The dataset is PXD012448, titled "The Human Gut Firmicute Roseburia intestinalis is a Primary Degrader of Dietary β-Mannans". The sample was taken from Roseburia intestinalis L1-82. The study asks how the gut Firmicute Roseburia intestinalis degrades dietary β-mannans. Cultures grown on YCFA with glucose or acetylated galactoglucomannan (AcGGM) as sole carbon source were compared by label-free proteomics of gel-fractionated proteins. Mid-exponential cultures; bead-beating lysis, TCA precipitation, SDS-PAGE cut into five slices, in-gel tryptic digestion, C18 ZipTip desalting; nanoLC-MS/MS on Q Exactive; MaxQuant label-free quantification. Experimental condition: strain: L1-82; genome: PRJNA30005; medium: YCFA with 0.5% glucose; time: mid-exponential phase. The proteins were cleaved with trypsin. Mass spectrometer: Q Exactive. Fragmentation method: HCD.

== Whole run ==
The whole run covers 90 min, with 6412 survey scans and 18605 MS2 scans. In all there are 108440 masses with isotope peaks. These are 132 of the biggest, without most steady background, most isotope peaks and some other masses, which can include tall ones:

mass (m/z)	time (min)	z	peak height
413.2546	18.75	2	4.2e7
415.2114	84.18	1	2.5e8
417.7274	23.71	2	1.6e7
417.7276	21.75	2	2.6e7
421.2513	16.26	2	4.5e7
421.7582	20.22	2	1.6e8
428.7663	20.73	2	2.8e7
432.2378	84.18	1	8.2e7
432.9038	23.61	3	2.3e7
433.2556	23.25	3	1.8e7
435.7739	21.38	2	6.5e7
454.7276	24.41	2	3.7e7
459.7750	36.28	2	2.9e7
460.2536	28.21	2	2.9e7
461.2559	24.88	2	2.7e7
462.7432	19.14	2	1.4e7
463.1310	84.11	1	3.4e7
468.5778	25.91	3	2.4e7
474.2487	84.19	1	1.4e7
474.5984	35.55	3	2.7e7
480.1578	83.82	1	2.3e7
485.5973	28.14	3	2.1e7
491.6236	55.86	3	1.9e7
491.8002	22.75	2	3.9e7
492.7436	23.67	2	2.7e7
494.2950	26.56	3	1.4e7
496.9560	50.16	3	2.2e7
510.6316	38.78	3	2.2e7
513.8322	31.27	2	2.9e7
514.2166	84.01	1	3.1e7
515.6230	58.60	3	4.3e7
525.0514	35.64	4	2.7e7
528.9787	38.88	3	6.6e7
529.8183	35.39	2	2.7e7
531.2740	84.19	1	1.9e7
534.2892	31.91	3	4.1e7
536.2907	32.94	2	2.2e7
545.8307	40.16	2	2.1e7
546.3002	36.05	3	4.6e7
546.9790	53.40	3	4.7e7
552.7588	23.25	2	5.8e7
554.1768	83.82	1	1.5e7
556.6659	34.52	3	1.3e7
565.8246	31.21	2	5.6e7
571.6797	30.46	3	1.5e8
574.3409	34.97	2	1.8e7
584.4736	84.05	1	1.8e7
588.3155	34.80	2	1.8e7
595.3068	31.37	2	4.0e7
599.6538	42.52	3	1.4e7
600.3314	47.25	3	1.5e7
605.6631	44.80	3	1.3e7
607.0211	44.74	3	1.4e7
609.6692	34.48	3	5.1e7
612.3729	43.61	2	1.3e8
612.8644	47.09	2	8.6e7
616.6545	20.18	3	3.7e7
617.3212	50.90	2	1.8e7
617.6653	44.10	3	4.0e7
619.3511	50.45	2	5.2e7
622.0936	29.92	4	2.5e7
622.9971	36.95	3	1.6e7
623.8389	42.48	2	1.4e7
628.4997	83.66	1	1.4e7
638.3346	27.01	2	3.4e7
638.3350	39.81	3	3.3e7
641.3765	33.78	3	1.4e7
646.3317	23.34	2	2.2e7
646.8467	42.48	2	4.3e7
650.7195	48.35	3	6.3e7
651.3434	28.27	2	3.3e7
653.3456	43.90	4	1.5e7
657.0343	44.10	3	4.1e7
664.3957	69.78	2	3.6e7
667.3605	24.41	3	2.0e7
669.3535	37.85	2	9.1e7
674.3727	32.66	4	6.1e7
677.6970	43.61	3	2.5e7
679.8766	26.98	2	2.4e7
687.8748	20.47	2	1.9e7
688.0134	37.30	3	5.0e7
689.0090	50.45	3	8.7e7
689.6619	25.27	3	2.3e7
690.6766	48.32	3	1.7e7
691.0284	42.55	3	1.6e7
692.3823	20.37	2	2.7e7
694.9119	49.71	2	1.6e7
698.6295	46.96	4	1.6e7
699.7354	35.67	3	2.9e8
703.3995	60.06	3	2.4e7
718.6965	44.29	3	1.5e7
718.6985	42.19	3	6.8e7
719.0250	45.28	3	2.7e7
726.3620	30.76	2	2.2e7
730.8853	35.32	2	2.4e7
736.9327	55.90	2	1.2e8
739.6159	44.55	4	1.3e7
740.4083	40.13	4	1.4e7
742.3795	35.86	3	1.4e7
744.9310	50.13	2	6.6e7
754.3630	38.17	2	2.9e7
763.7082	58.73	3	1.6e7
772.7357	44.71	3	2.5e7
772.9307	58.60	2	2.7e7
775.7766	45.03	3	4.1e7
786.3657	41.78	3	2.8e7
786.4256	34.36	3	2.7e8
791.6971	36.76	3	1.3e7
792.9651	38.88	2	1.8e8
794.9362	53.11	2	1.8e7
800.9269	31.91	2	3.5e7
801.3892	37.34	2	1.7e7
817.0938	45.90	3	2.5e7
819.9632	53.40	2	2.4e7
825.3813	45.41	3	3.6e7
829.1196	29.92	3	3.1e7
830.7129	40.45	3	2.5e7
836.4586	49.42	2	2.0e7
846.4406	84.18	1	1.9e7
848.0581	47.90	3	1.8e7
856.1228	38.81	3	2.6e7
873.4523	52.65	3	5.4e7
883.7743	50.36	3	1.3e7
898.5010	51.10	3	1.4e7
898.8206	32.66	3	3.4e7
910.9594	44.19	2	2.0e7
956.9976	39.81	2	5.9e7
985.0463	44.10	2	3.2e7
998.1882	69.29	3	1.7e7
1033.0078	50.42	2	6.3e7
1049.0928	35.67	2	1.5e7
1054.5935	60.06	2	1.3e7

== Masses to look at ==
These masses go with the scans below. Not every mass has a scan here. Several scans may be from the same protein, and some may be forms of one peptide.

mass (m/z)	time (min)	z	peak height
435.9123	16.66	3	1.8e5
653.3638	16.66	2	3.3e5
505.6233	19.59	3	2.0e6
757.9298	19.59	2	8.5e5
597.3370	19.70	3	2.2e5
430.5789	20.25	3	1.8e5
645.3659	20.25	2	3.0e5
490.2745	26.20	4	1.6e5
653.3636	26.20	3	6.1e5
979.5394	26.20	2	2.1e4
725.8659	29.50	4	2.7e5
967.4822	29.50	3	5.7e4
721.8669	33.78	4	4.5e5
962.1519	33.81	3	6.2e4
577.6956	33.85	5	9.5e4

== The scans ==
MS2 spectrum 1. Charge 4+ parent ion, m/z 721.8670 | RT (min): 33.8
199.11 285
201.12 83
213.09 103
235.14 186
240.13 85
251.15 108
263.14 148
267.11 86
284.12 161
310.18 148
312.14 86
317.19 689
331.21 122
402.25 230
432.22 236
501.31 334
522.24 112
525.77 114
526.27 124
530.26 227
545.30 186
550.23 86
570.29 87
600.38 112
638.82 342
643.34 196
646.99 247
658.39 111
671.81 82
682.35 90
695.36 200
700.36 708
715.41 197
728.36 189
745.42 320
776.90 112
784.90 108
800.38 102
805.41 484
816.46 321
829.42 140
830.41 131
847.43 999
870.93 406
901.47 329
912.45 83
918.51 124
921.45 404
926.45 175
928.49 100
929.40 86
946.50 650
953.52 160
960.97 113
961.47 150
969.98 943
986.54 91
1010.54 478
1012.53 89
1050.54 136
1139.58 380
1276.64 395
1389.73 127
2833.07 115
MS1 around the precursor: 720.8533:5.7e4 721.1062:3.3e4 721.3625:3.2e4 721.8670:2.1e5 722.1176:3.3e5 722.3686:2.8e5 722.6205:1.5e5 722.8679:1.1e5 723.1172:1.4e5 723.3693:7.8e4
Peptide: KEGNTIGFVPTMGYLHEGHASLIDAAR
Estimated probability: 99%
Also possible: -
Protein: Pantothenate synthetase (panC, C7GCJ0)
What each peak is:
ion	m/z
y3	317.19
y4	432.22
y5	545.30
y6	658.39
y7	745.42
y8	816.46
y9	953.52
y10	1010.54
y11	1139.58
y11 2+	570.29
y12	1276.64
y12 2+	638.82
y13	1389.73
y13 2+	695.36
y14 2+	776.90
y15 2+	805.41
y16 2+	870.93
y17 2+	921.45
y18 2+	969.98
y18 3+	646.99
b5	530.26
b6	643.34
b7	700.36
b8	847.43
b9	946.50
y17-H2O 2+	912.45
y18-H2O 2+	960.97
y18-NH3 2+	961.47
b2-H2O	240.13
b7-H2O	682.35
b8-H2O	829.42
b8-NH3	830.41
b9-H2O	928.49
a9	918.51
int(PT)	199.11
int(SL)	201.12
int(LH)	251.15
int(HE)	267.11
int(PTMGY)	550.23

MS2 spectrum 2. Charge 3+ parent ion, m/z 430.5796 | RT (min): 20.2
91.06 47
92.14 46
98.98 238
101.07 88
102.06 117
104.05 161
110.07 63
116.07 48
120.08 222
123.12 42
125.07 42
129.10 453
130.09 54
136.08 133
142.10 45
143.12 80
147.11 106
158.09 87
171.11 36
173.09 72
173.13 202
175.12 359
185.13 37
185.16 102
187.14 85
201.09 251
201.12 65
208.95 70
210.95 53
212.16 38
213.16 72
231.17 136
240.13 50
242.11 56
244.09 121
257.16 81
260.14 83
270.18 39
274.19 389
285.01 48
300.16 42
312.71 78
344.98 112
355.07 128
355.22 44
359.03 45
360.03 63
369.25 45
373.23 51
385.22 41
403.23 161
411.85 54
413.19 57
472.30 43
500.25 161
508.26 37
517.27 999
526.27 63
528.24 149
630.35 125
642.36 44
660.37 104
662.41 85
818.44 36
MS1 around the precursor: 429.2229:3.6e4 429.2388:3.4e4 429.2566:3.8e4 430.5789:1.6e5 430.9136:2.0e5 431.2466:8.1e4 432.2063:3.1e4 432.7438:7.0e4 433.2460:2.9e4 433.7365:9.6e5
Peptide: MKIVSTINEVR
Estimated probability: 98%
Also possible: -
Protein: Pantothenate synthetase (panC, C7GCJ0)
What each peak is:
ion	m/z
y1	175.12
y2	274.19
y3	403.23
y4	517.27
y5	630.35
y7	818.44
b2	260.14
b3	373.23
b4	472.30
b6	660.37
y1-NH3	158.09
y2-NH3	257.16
y3-H2O	385.22
y4-NH3	500.25
b6-H2O	642.36
int(IV-CO)	185.16
int(IV)	213.16
int(NE)	244.09
E immonium	102.06
M immonium	104.05

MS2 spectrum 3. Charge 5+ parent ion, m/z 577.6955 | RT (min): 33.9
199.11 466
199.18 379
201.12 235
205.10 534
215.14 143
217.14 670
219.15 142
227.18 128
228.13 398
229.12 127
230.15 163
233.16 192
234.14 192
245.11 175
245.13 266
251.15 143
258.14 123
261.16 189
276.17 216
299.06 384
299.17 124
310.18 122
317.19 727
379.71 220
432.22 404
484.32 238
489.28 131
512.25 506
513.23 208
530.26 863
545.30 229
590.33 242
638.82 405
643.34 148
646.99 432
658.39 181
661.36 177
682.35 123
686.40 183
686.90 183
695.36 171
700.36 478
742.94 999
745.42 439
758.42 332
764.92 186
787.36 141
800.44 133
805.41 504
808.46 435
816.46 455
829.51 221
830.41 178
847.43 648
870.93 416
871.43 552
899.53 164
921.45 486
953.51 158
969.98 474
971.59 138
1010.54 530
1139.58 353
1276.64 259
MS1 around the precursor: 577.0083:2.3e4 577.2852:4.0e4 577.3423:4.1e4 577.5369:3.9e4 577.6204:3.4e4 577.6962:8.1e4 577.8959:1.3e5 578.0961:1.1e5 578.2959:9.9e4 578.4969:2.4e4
Same neutral mass as scan 1, in a different charge state and at about the same time. Recurring here: scan 1's y12, y12 2+, y13 2+, y15 2+, y16 2+, y17 2+, y18 2+ and y18 3+.
Peptide: KEGNTIGFVPTMGYLHEGHASLIDAAR
Estimated probability: 99%
Also possible: -
Protein: Pantothenate synthetase (panC, C7GCJ0)
What each peak is:
ion	m/z
y3	317.19
y4	432.22
y5	545.30
y6	658.39
y7	745.42
y8	816.46
y9	953.51
y10	1010.54
y11	1139.58
y12	1276.64
y12 2+	638.82
y13 2+	695.36
y15 2+	805.41
y16 2+	870.93
y17 2+	921.45
y18 2+	969.98
y18 3+	646.99
b2	258.14
b5	530.26
b6	643.34
b7	700.36
b8	847.43
b5-H2O	512.25
b5-NH3	513.23
b7-H2O	682.35
b8-NH3	830.41
a2	230.15
int(PT)	199.11
int(LI-CO)	199.18
int(SL)	201.12
int(GF)	205.10
int(TI)	215.14
int(LI)	227.18
int(ID)	229.12
int(LH)	251.15
y16 2+ isotope	871.43

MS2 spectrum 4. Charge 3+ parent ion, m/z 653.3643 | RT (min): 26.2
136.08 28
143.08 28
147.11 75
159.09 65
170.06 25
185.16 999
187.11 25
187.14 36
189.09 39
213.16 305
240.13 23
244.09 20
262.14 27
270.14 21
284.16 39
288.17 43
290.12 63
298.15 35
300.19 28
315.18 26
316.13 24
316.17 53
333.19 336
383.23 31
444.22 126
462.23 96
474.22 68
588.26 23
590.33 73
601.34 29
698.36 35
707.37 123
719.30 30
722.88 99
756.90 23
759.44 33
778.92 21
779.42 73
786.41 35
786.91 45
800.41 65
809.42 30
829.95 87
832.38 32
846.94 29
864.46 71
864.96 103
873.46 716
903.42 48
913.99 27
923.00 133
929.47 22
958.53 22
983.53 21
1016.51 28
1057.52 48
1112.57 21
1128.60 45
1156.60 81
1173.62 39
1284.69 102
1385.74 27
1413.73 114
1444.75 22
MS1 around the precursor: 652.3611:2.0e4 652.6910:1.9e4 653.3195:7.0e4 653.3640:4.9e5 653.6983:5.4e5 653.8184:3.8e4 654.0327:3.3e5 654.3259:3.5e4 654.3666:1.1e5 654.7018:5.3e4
Peptide: IVSTINEVREQVKEWK
Estimated probability: 99%
Also possible: -
Protein: Pantothenate synthetase (panC, C7GCJ0)
What each peak is:
ion	m/z
y1	147.11
y2	333.19
y3	462.23
y4	590.33
y9 2+	601.34
y11	1444.75
y11 2+	722.88
y12 2+	779.42
y13 2+	829.95
y14 2+	873.46
y15 2+	923.00
b2	213.16
b3	300.19
y2-H2O	315.18
y2-NH3	316.17
y3-H2O	444.22
y7-NH3	929.47
y14-H2O 2+	864.46
y14-NH3 2+	864.96
y15-H2O 2+	913.99
b4-H2O	383.23
a2	185.16
int(VS)	187.11
int(ST)	189.09
int(NE)	244.09
int(EW)	316.13
W immonium	159.09

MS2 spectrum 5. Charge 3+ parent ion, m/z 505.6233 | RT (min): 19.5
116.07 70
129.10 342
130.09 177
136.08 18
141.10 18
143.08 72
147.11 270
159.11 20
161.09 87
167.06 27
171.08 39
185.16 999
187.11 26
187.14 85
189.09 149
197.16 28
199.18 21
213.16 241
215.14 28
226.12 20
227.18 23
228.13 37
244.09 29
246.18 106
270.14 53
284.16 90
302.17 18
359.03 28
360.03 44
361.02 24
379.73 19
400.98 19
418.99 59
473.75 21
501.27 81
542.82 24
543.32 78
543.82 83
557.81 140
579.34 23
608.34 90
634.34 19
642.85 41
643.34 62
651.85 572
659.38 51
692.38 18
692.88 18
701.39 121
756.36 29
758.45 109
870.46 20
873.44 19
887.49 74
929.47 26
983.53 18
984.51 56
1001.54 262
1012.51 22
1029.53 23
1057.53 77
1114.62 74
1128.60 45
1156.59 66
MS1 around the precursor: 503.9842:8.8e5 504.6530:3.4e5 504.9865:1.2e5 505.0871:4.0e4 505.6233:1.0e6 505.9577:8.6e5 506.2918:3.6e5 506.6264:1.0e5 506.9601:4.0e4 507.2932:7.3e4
Compared with scan 4, the neutral mass is about 443.22 Da lighter. The peaks in common include scan 4's b2 and y1. Moved by the same mass, divided by the ion's charge: scan 4's y9 2+ to 379.73 (y6 2+ here), y11 to 1001.54 (y8 here), y11 2+ to 501.27 (y8 2+ here), y12 2+ to 557.81 (y9 2+ here), y13 2+ to 608.34 (y10 2+ here).
Peptide: IVSTINEVREQVK
Estimated probability: 99%
Also possible: -
Protein: Pantothenate synthetase (panC, C7GCJ0)
What each peak is:
ion	m/z
y1	147.11
y2	246.18
y5	659.38
y6	758.45
y6 2+	379.73
y7	887.49
y8	1001.54
y8 2+	501.27
y9	1114.62
y9 2+	557.81
y10 2+	608.34
y11 2+	651.85
y12 2+	701.39
b2	213.16
y1-H2O	129.10
y1-NH3	130.09
y7-NH3	870.46
y8-H2O	983.53
y8-NH3	984.51
y11-H2O 2+	642.85
y11-NH3 2+	643.34
y12-H2O 2+	692.38
y12-NH3 2+	692.88
a2	185.16
int(VS-CO)	159.11
int(ST-CO)	161.09
int(ST-H2O)	171.08
int(VS)	187.11
int(TI-CO)	187.14
int(ST)	189.09
int(TI)	215.14
int(IN)	228.13
int(NE)	244.09
int(STI-H2O)	284.16
int(STI)	302.17

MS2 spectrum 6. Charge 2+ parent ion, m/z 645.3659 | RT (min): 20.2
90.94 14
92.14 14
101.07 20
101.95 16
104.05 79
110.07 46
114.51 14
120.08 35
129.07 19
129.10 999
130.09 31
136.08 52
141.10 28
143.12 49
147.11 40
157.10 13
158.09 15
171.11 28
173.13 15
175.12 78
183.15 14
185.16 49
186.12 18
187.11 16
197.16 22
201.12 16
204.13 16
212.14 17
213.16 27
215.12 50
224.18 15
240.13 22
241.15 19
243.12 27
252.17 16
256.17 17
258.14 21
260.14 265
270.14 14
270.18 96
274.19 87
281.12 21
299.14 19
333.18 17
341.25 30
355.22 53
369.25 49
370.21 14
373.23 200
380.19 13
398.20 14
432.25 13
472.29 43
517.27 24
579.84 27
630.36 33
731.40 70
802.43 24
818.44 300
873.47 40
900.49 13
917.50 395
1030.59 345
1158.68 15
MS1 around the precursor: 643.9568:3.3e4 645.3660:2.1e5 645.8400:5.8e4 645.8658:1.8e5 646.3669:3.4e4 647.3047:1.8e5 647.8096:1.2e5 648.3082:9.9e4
Same neutral mass as scan 2, in a different charge state and at about the same time. Shared peaks include that scan's b2, b3, b4, y1, y2, y4, y5 and y7.
Peptide: MKIVSTINEVR
Estimated probability: 99%
Also possible: -
Protein: Pantothenate synthetase (panC, C7GCJ0)
What each peak is:
ion	m/z
y1	175.12
y2	274.19
y4	517.27
y5	630.36
y6	731.40
y7	818.44
y8	917.50
y9	1030.59
y10	1158.68
y10 2+	579.84
b2	260.14
b3	373.23
b4	472.29
y1-NH3	158.09
b2-NH3	243.12
b3-H2O	355.22
int(IV-CO)	185.16
int(VS)	187.11
int(IV)	213.16
int(KIV)	341.25
M immonium	104.05

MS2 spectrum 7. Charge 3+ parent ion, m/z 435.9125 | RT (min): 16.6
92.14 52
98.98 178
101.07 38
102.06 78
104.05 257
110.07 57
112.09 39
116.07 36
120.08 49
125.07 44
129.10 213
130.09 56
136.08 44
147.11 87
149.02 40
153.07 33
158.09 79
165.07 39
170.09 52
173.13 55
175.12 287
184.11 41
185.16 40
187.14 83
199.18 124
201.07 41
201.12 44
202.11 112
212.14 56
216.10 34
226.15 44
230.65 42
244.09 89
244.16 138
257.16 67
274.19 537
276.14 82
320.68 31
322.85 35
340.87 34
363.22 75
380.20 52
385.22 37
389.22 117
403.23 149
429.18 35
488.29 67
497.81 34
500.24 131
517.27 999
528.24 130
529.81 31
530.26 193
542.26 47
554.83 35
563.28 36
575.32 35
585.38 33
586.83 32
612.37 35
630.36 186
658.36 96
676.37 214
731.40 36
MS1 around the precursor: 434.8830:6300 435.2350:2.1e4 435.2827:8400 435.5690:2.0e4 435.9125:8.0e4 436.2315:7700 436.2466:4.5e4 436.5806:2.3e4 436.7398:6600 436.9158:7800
Against scan 6, this peptide measures about 16.00 Da heavier. Recurring here: scan 6's y1, y2, y4, y5 and y6. Moved by the same mass: that scan's b2 to 276.14, b3 to 389.22, b4 to 488.29.
Peptide: M[Oxidation]KIVSTINEVR
Estimated probability: 98%
Also possible: -
Protein: Pantothenate synthetase (panC, C7GCJ0)
What each peak is:
ion	m/z
y1	175.12
y2	274.19
y3	403.23
y4	517.27
y5	630.36
y6	731.40
b2	276.14
b3	389.22
b4	488.29
b5	575.32
b6	676.37
y1-NH3	158.09
y2-NH3	257.16
y3-H2O	385.22
y4-NH3	500.24
b2-CH4SO	212.14
b6-CH4SO	612.37
b6-H2O	658.36
int(NE-CO)	216.10
int(NE)	244.09
E immonium	102.06
M immonium	104.05
R-NH3 immonium	112.09

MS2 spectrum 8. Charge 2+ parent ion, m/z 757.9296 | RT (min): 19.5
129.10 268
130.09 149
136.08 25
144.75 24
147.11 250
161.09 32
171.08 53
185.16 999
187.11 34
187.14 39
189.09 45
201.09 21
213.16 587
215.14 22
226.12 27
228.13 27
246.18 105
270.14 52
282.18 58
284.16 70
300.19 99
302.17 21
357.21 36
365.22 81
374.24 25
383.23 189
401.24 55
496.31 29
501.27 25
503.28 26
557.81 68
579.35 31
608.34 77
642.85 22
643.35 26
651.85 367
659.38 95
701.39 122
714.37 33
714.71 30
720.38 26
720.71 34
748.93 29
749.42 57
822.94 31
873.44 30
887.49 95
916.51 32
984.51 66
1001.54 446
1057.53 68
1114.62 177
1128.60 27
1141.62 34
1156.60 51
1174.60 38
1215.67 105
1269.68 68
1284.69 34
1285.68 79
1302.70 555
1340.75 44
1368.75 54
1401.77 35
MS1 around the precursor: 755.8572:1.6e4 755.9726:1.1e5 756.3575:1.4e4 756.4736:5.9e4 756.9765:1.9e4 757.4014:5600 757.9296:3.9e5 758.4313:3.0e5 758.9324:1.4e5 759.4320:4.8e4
The same neutral mass as scan 5, at another charge and at about the same time. The peaks in common include that scan's y7, y8, y8 2+, y9, y9 2+, y10 2+, y11 2+ and y12 2+.
Peptide: IVSTINEVREQVK
Estimated probability: 99%
Also possible: -
Protein: Pantothenate synthetase (panC, C7GCJ0)
What each peak is:
ion	m/z
y1	147.11
y2	246.18
y3	374.24
y4	503.28
y5	659.38
y7	887.49
y8	1001.54
y8 2+	501.27
y9	1114.62
y9 2+	557.81
y10	1215.67
y10 2+	608.34
y11	1302.70
y11 2+	651.85
y12	1401.77
y12 2+	701.39
b2	213.16
b3	300.19
b4	401.24
b10	1141.62
b11	1269.68
b12	1368.75
y1-H2O	129.10
y1-NH3	130.09
y3-NH3	357.21
y8-NH3	984.51
y11-H2O	1284.69
y11-NH3	1285.68
y11-H2O 2+	642.85
y11-NH3 2+	643.35
b3-H2O	282.18
b4-H2O	383.23
b5-H2O	496.31
a2	185.16
a12	1340.75
prec-H2O 2+	748.93
prec-NH3 2+	749.42
int(ST-CO)	161.09
int(ST-H2O)	171.08
int(VS)	187.11
int(TI-CO)	187.14
int(ST)	189.09
int(TI)	215.14
int(IN)	228.13
int(STI-H2O)	284.16
int(STI)	302.17

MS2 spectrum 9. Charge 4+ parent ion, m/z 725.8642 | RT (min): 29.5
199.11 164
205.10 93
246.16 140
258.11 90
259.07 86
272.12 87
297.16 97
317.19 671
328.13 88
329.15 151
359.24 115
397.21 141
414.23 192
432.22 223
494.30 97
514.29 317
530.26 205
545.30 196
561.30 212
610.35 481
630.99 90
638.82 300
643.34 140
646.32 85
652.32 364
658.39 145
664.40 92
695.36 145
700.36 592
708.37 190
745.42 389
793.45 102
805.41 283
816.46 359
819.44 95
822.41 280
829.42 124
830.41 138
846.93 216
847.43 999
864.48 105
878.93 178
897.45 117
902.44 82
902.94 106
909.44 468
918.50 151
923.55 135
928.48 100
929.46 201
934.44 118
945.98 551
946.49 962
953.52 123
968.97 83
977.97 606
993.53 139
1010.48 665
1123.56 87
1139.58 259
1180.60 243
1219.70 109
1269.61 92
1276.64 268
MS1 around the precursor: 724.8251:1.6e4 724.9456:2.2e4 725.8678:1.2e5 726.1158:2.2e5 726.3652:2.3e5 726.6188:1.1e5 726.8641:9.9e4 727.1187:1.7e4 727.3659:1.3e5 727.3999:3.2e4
Against scan 3, the neutral mass is about 15.99 Da heavier. The peaks in common include scan 3's y7, y8, y9, y11, y12, y12 2+, y13 2+ and y15 2+. Moved by the same mass, divided by the ion's charge: that scan's y16 2+ to 878.93, y17 2+ to 929.46, y18 2+ to 977.97, y18 3+ to 652.32.
Peptide: KEGNTIGFVPTM[Oxidation]GYLHEGHASLIDAAR
Estimated probability: 99%
Also possible: -
Protein: Pantothenate synthetase (panC, C7GCJ0)
What each peak is:
ion	m/z
y2	246.16
y3	317.19
y4	432.22
y5	545.30
y6	658.39
y7	745.42
y8	816.46
y9	953.52
y11	1139.58
y12	1276.64
y12 2+	638.82
y13 2+	695.36
y15 2+	805.41
y16 2+	878.93
y17 2+	929.46
y18 2+	977.97
y18 3+	652.32
b5	530.26
b6	643.34
b7	700.36
b8	847.43
b9	946.49
b12 2+	646.32
b26 3+	909.44
y16-CH4SO 2+	846.93
y17-CH4SO 2+	897.45
y18-CH4SO 2+	945.98
y18-H2O 2+	968.97
b3-H2O	297.16
b8-H2O	829.42
b8-NH3	830.41
b9-H2O	928.48
a8	819.44
a9	918.50
int(PT)	199.11
int(GF)	205.10
int(DAA)	258.11

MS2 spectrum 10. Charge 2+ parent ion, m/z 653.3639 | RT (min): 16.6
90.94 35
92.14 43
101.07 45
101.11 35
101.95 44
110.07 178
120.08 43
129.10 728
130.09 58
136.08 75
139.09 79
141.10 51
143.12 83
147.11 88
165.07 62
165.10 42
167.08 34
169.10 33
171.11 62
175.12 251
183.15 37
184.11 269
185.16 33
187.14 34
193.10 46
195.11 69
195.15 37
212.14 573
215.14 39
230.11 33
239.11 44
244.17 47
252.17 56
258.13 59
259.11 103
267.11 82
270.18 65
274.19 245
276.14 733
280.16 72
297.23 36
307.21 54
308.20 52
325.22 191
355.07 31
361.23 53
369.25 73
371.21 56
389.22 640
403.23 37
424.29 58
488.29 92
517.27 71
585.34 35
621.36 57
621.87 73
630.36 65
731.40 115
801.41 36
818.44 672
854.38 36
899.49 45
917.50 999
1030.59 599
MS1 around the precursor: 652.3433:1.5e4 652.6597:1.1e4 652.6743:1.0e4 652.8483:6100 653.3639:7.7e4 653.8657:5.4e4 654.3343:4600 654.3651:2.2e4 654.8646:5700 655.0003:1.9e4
Same neutral mass as scan 7, at another charge and at about the same time. The peaks in common include scan 7's b3, b4, y1, y2, y3, y4, y5 and y6.
Peptide: M[Oxidation]KIVSTINEVR
Estimated probability: 99%
Also possible: -
Protein: Pantothenate synthetase (panC, C7GCJ0)
What each peak is:
ion	m/z
y1	175.12
y2	274.19
y3	403.23
y4	517.27
y5	630.36
y6	731.40
y7	818.44
y8	917.50
y9	1030.59
b2	276.14
b3	389.22
b4	488.29
y7-NH3	801.41
y8-H2O	899.49
b2-CH4SO	212.14
b2-H2O	258.13
b2-NH3	259.11
b3-CH4SO	325.22
b3-H2O	371.21
b4-CH4SO	424.29
a3	361.23
prec-CH4SO 2+	621.36
int(TI-CO)	187.14
int(TI)	215.14
K immonium	101.11
prec-CH4SO 2+ isotope	621.87

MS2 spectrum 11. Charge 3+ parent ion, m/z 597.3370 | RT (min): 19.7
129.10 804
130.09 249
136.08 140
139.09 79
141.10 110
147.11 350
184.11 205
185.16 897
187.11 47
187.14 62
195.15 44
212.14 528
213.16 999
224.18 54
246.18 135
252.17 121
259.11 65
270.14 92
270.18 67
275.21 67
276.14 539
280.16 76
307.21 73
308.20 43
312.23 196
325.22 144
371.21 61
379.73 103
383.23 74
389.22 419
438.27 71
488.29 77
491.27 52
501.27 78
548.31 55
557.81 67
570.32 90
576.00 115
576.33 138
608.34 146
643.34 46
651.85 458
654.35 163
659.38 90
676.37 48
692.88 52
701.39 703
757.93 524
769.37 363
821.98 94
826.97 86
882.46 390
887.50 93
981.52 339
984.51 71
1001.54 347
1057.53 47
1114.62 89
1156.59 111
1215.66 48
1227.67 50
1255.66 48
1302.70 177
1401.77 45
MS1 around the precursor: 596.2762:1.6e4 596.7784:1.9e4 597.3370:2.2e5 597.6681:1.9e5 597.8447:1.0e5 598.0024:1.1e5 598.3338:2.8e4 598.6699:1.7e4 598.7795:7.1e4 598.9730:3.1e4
Against scan 7, this peptide measures about 484.27 Da heavier. The peaks in common include that scan's b2, b3, b4 and b6. Shifted by that mass: scan 7's y1 to 659.38 (y5 here), y3 to 887.50 (y7 here), y4 to 1001.54 (y8 here), y5 to 1114.62 (y9 here), y6 to 1215.66 (y10 here).
Peptide: M[Oxidation]KIVSTINEVREQVK
Estimated probability: 99%
Also possible: -
Protein: Pantothenate synthetase (panC, C7GCJ0)
What each peak is:
ion	m/z
y1	147.11
y2	246.18
y5	659.38
y6 2+	379.73
y7	887.50
y8	1001.54
y8 2+	501.27
y9	1114.62
y9 2+	557.81
y10	1215.66
y10 2+	608.34
y11	1302.70
y11 2+	651.85
y12	1401.77
y12 2+	701.39
y13 2+	757.93
y14 2+	821.98
b2	276.14
b3	389.22
b4	488.29
b6	676.37
y1-H2O	129.10
y1-NH3	130.09
y8-NH3	984.51
y11-NH3 2+	643.34
y12-NH3 2+	692.88
b2-CH4SO	212.14
b2-NH3	259.11
b3-CH4SO	325.22
b3-H2O	371.21
prec-CH4SO 3+	576.00
int(IV-CO)	185.16
int(VS)	187.11
int(IV)	213.16
prec-CH4SO 3+ isotope	576.33

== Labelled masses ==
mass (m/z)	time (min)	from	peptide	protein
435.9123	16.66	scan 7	M[Oxidation]KIVSTINEVR	panC
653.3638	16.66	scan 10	M[Oxidation]KIVSTINEVR	panC
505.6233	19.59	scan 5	IVSTINEVREQVK	panC
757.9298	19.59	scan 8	IVSTINEVREQVK	panC
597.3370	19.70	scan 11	M[Oxidation]KIVSTINEVREQVK	panC
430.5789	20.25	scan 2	MKIVSTINEVR	panC
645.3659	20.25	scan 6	MKIVSTINEVR	panC
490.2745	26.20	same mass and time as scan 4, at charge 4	IVSTINEVREQVKEWK	panC
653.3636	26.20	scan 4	IVSTINEVREQVKEWK	panC
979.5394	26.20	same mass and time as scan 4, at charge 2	IVSTINEVREQVKEWK	panC
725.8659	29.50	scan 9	KEGNTIGFVPTM[Oxidation]GYLHEGHASLIDAAR	panC
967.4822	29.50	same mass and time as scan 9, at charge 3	KEGNTIGFVPTM[Oxidation]GYLHEGHASLIDAAR	panC
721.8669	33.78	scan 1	KEGNTIGFVPTMGYLHEGHASLIDAAR	panC
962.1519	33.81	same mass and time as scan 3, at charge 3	KEGNTIGFVPTMGYLHEGHASLIDAAR	panC
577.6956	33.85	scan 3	KEGNTIGFVPTMGYLHEGHASLIDAAR	panC

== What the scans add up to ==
- Scans 1, 2, 3, 4, 5, 6, 7, 8, 9, 10 and 11: 5 peptides of Pantothenate synthetase (panC, C7GCJ0). These scans cover residues 1-45 of its 281 residues.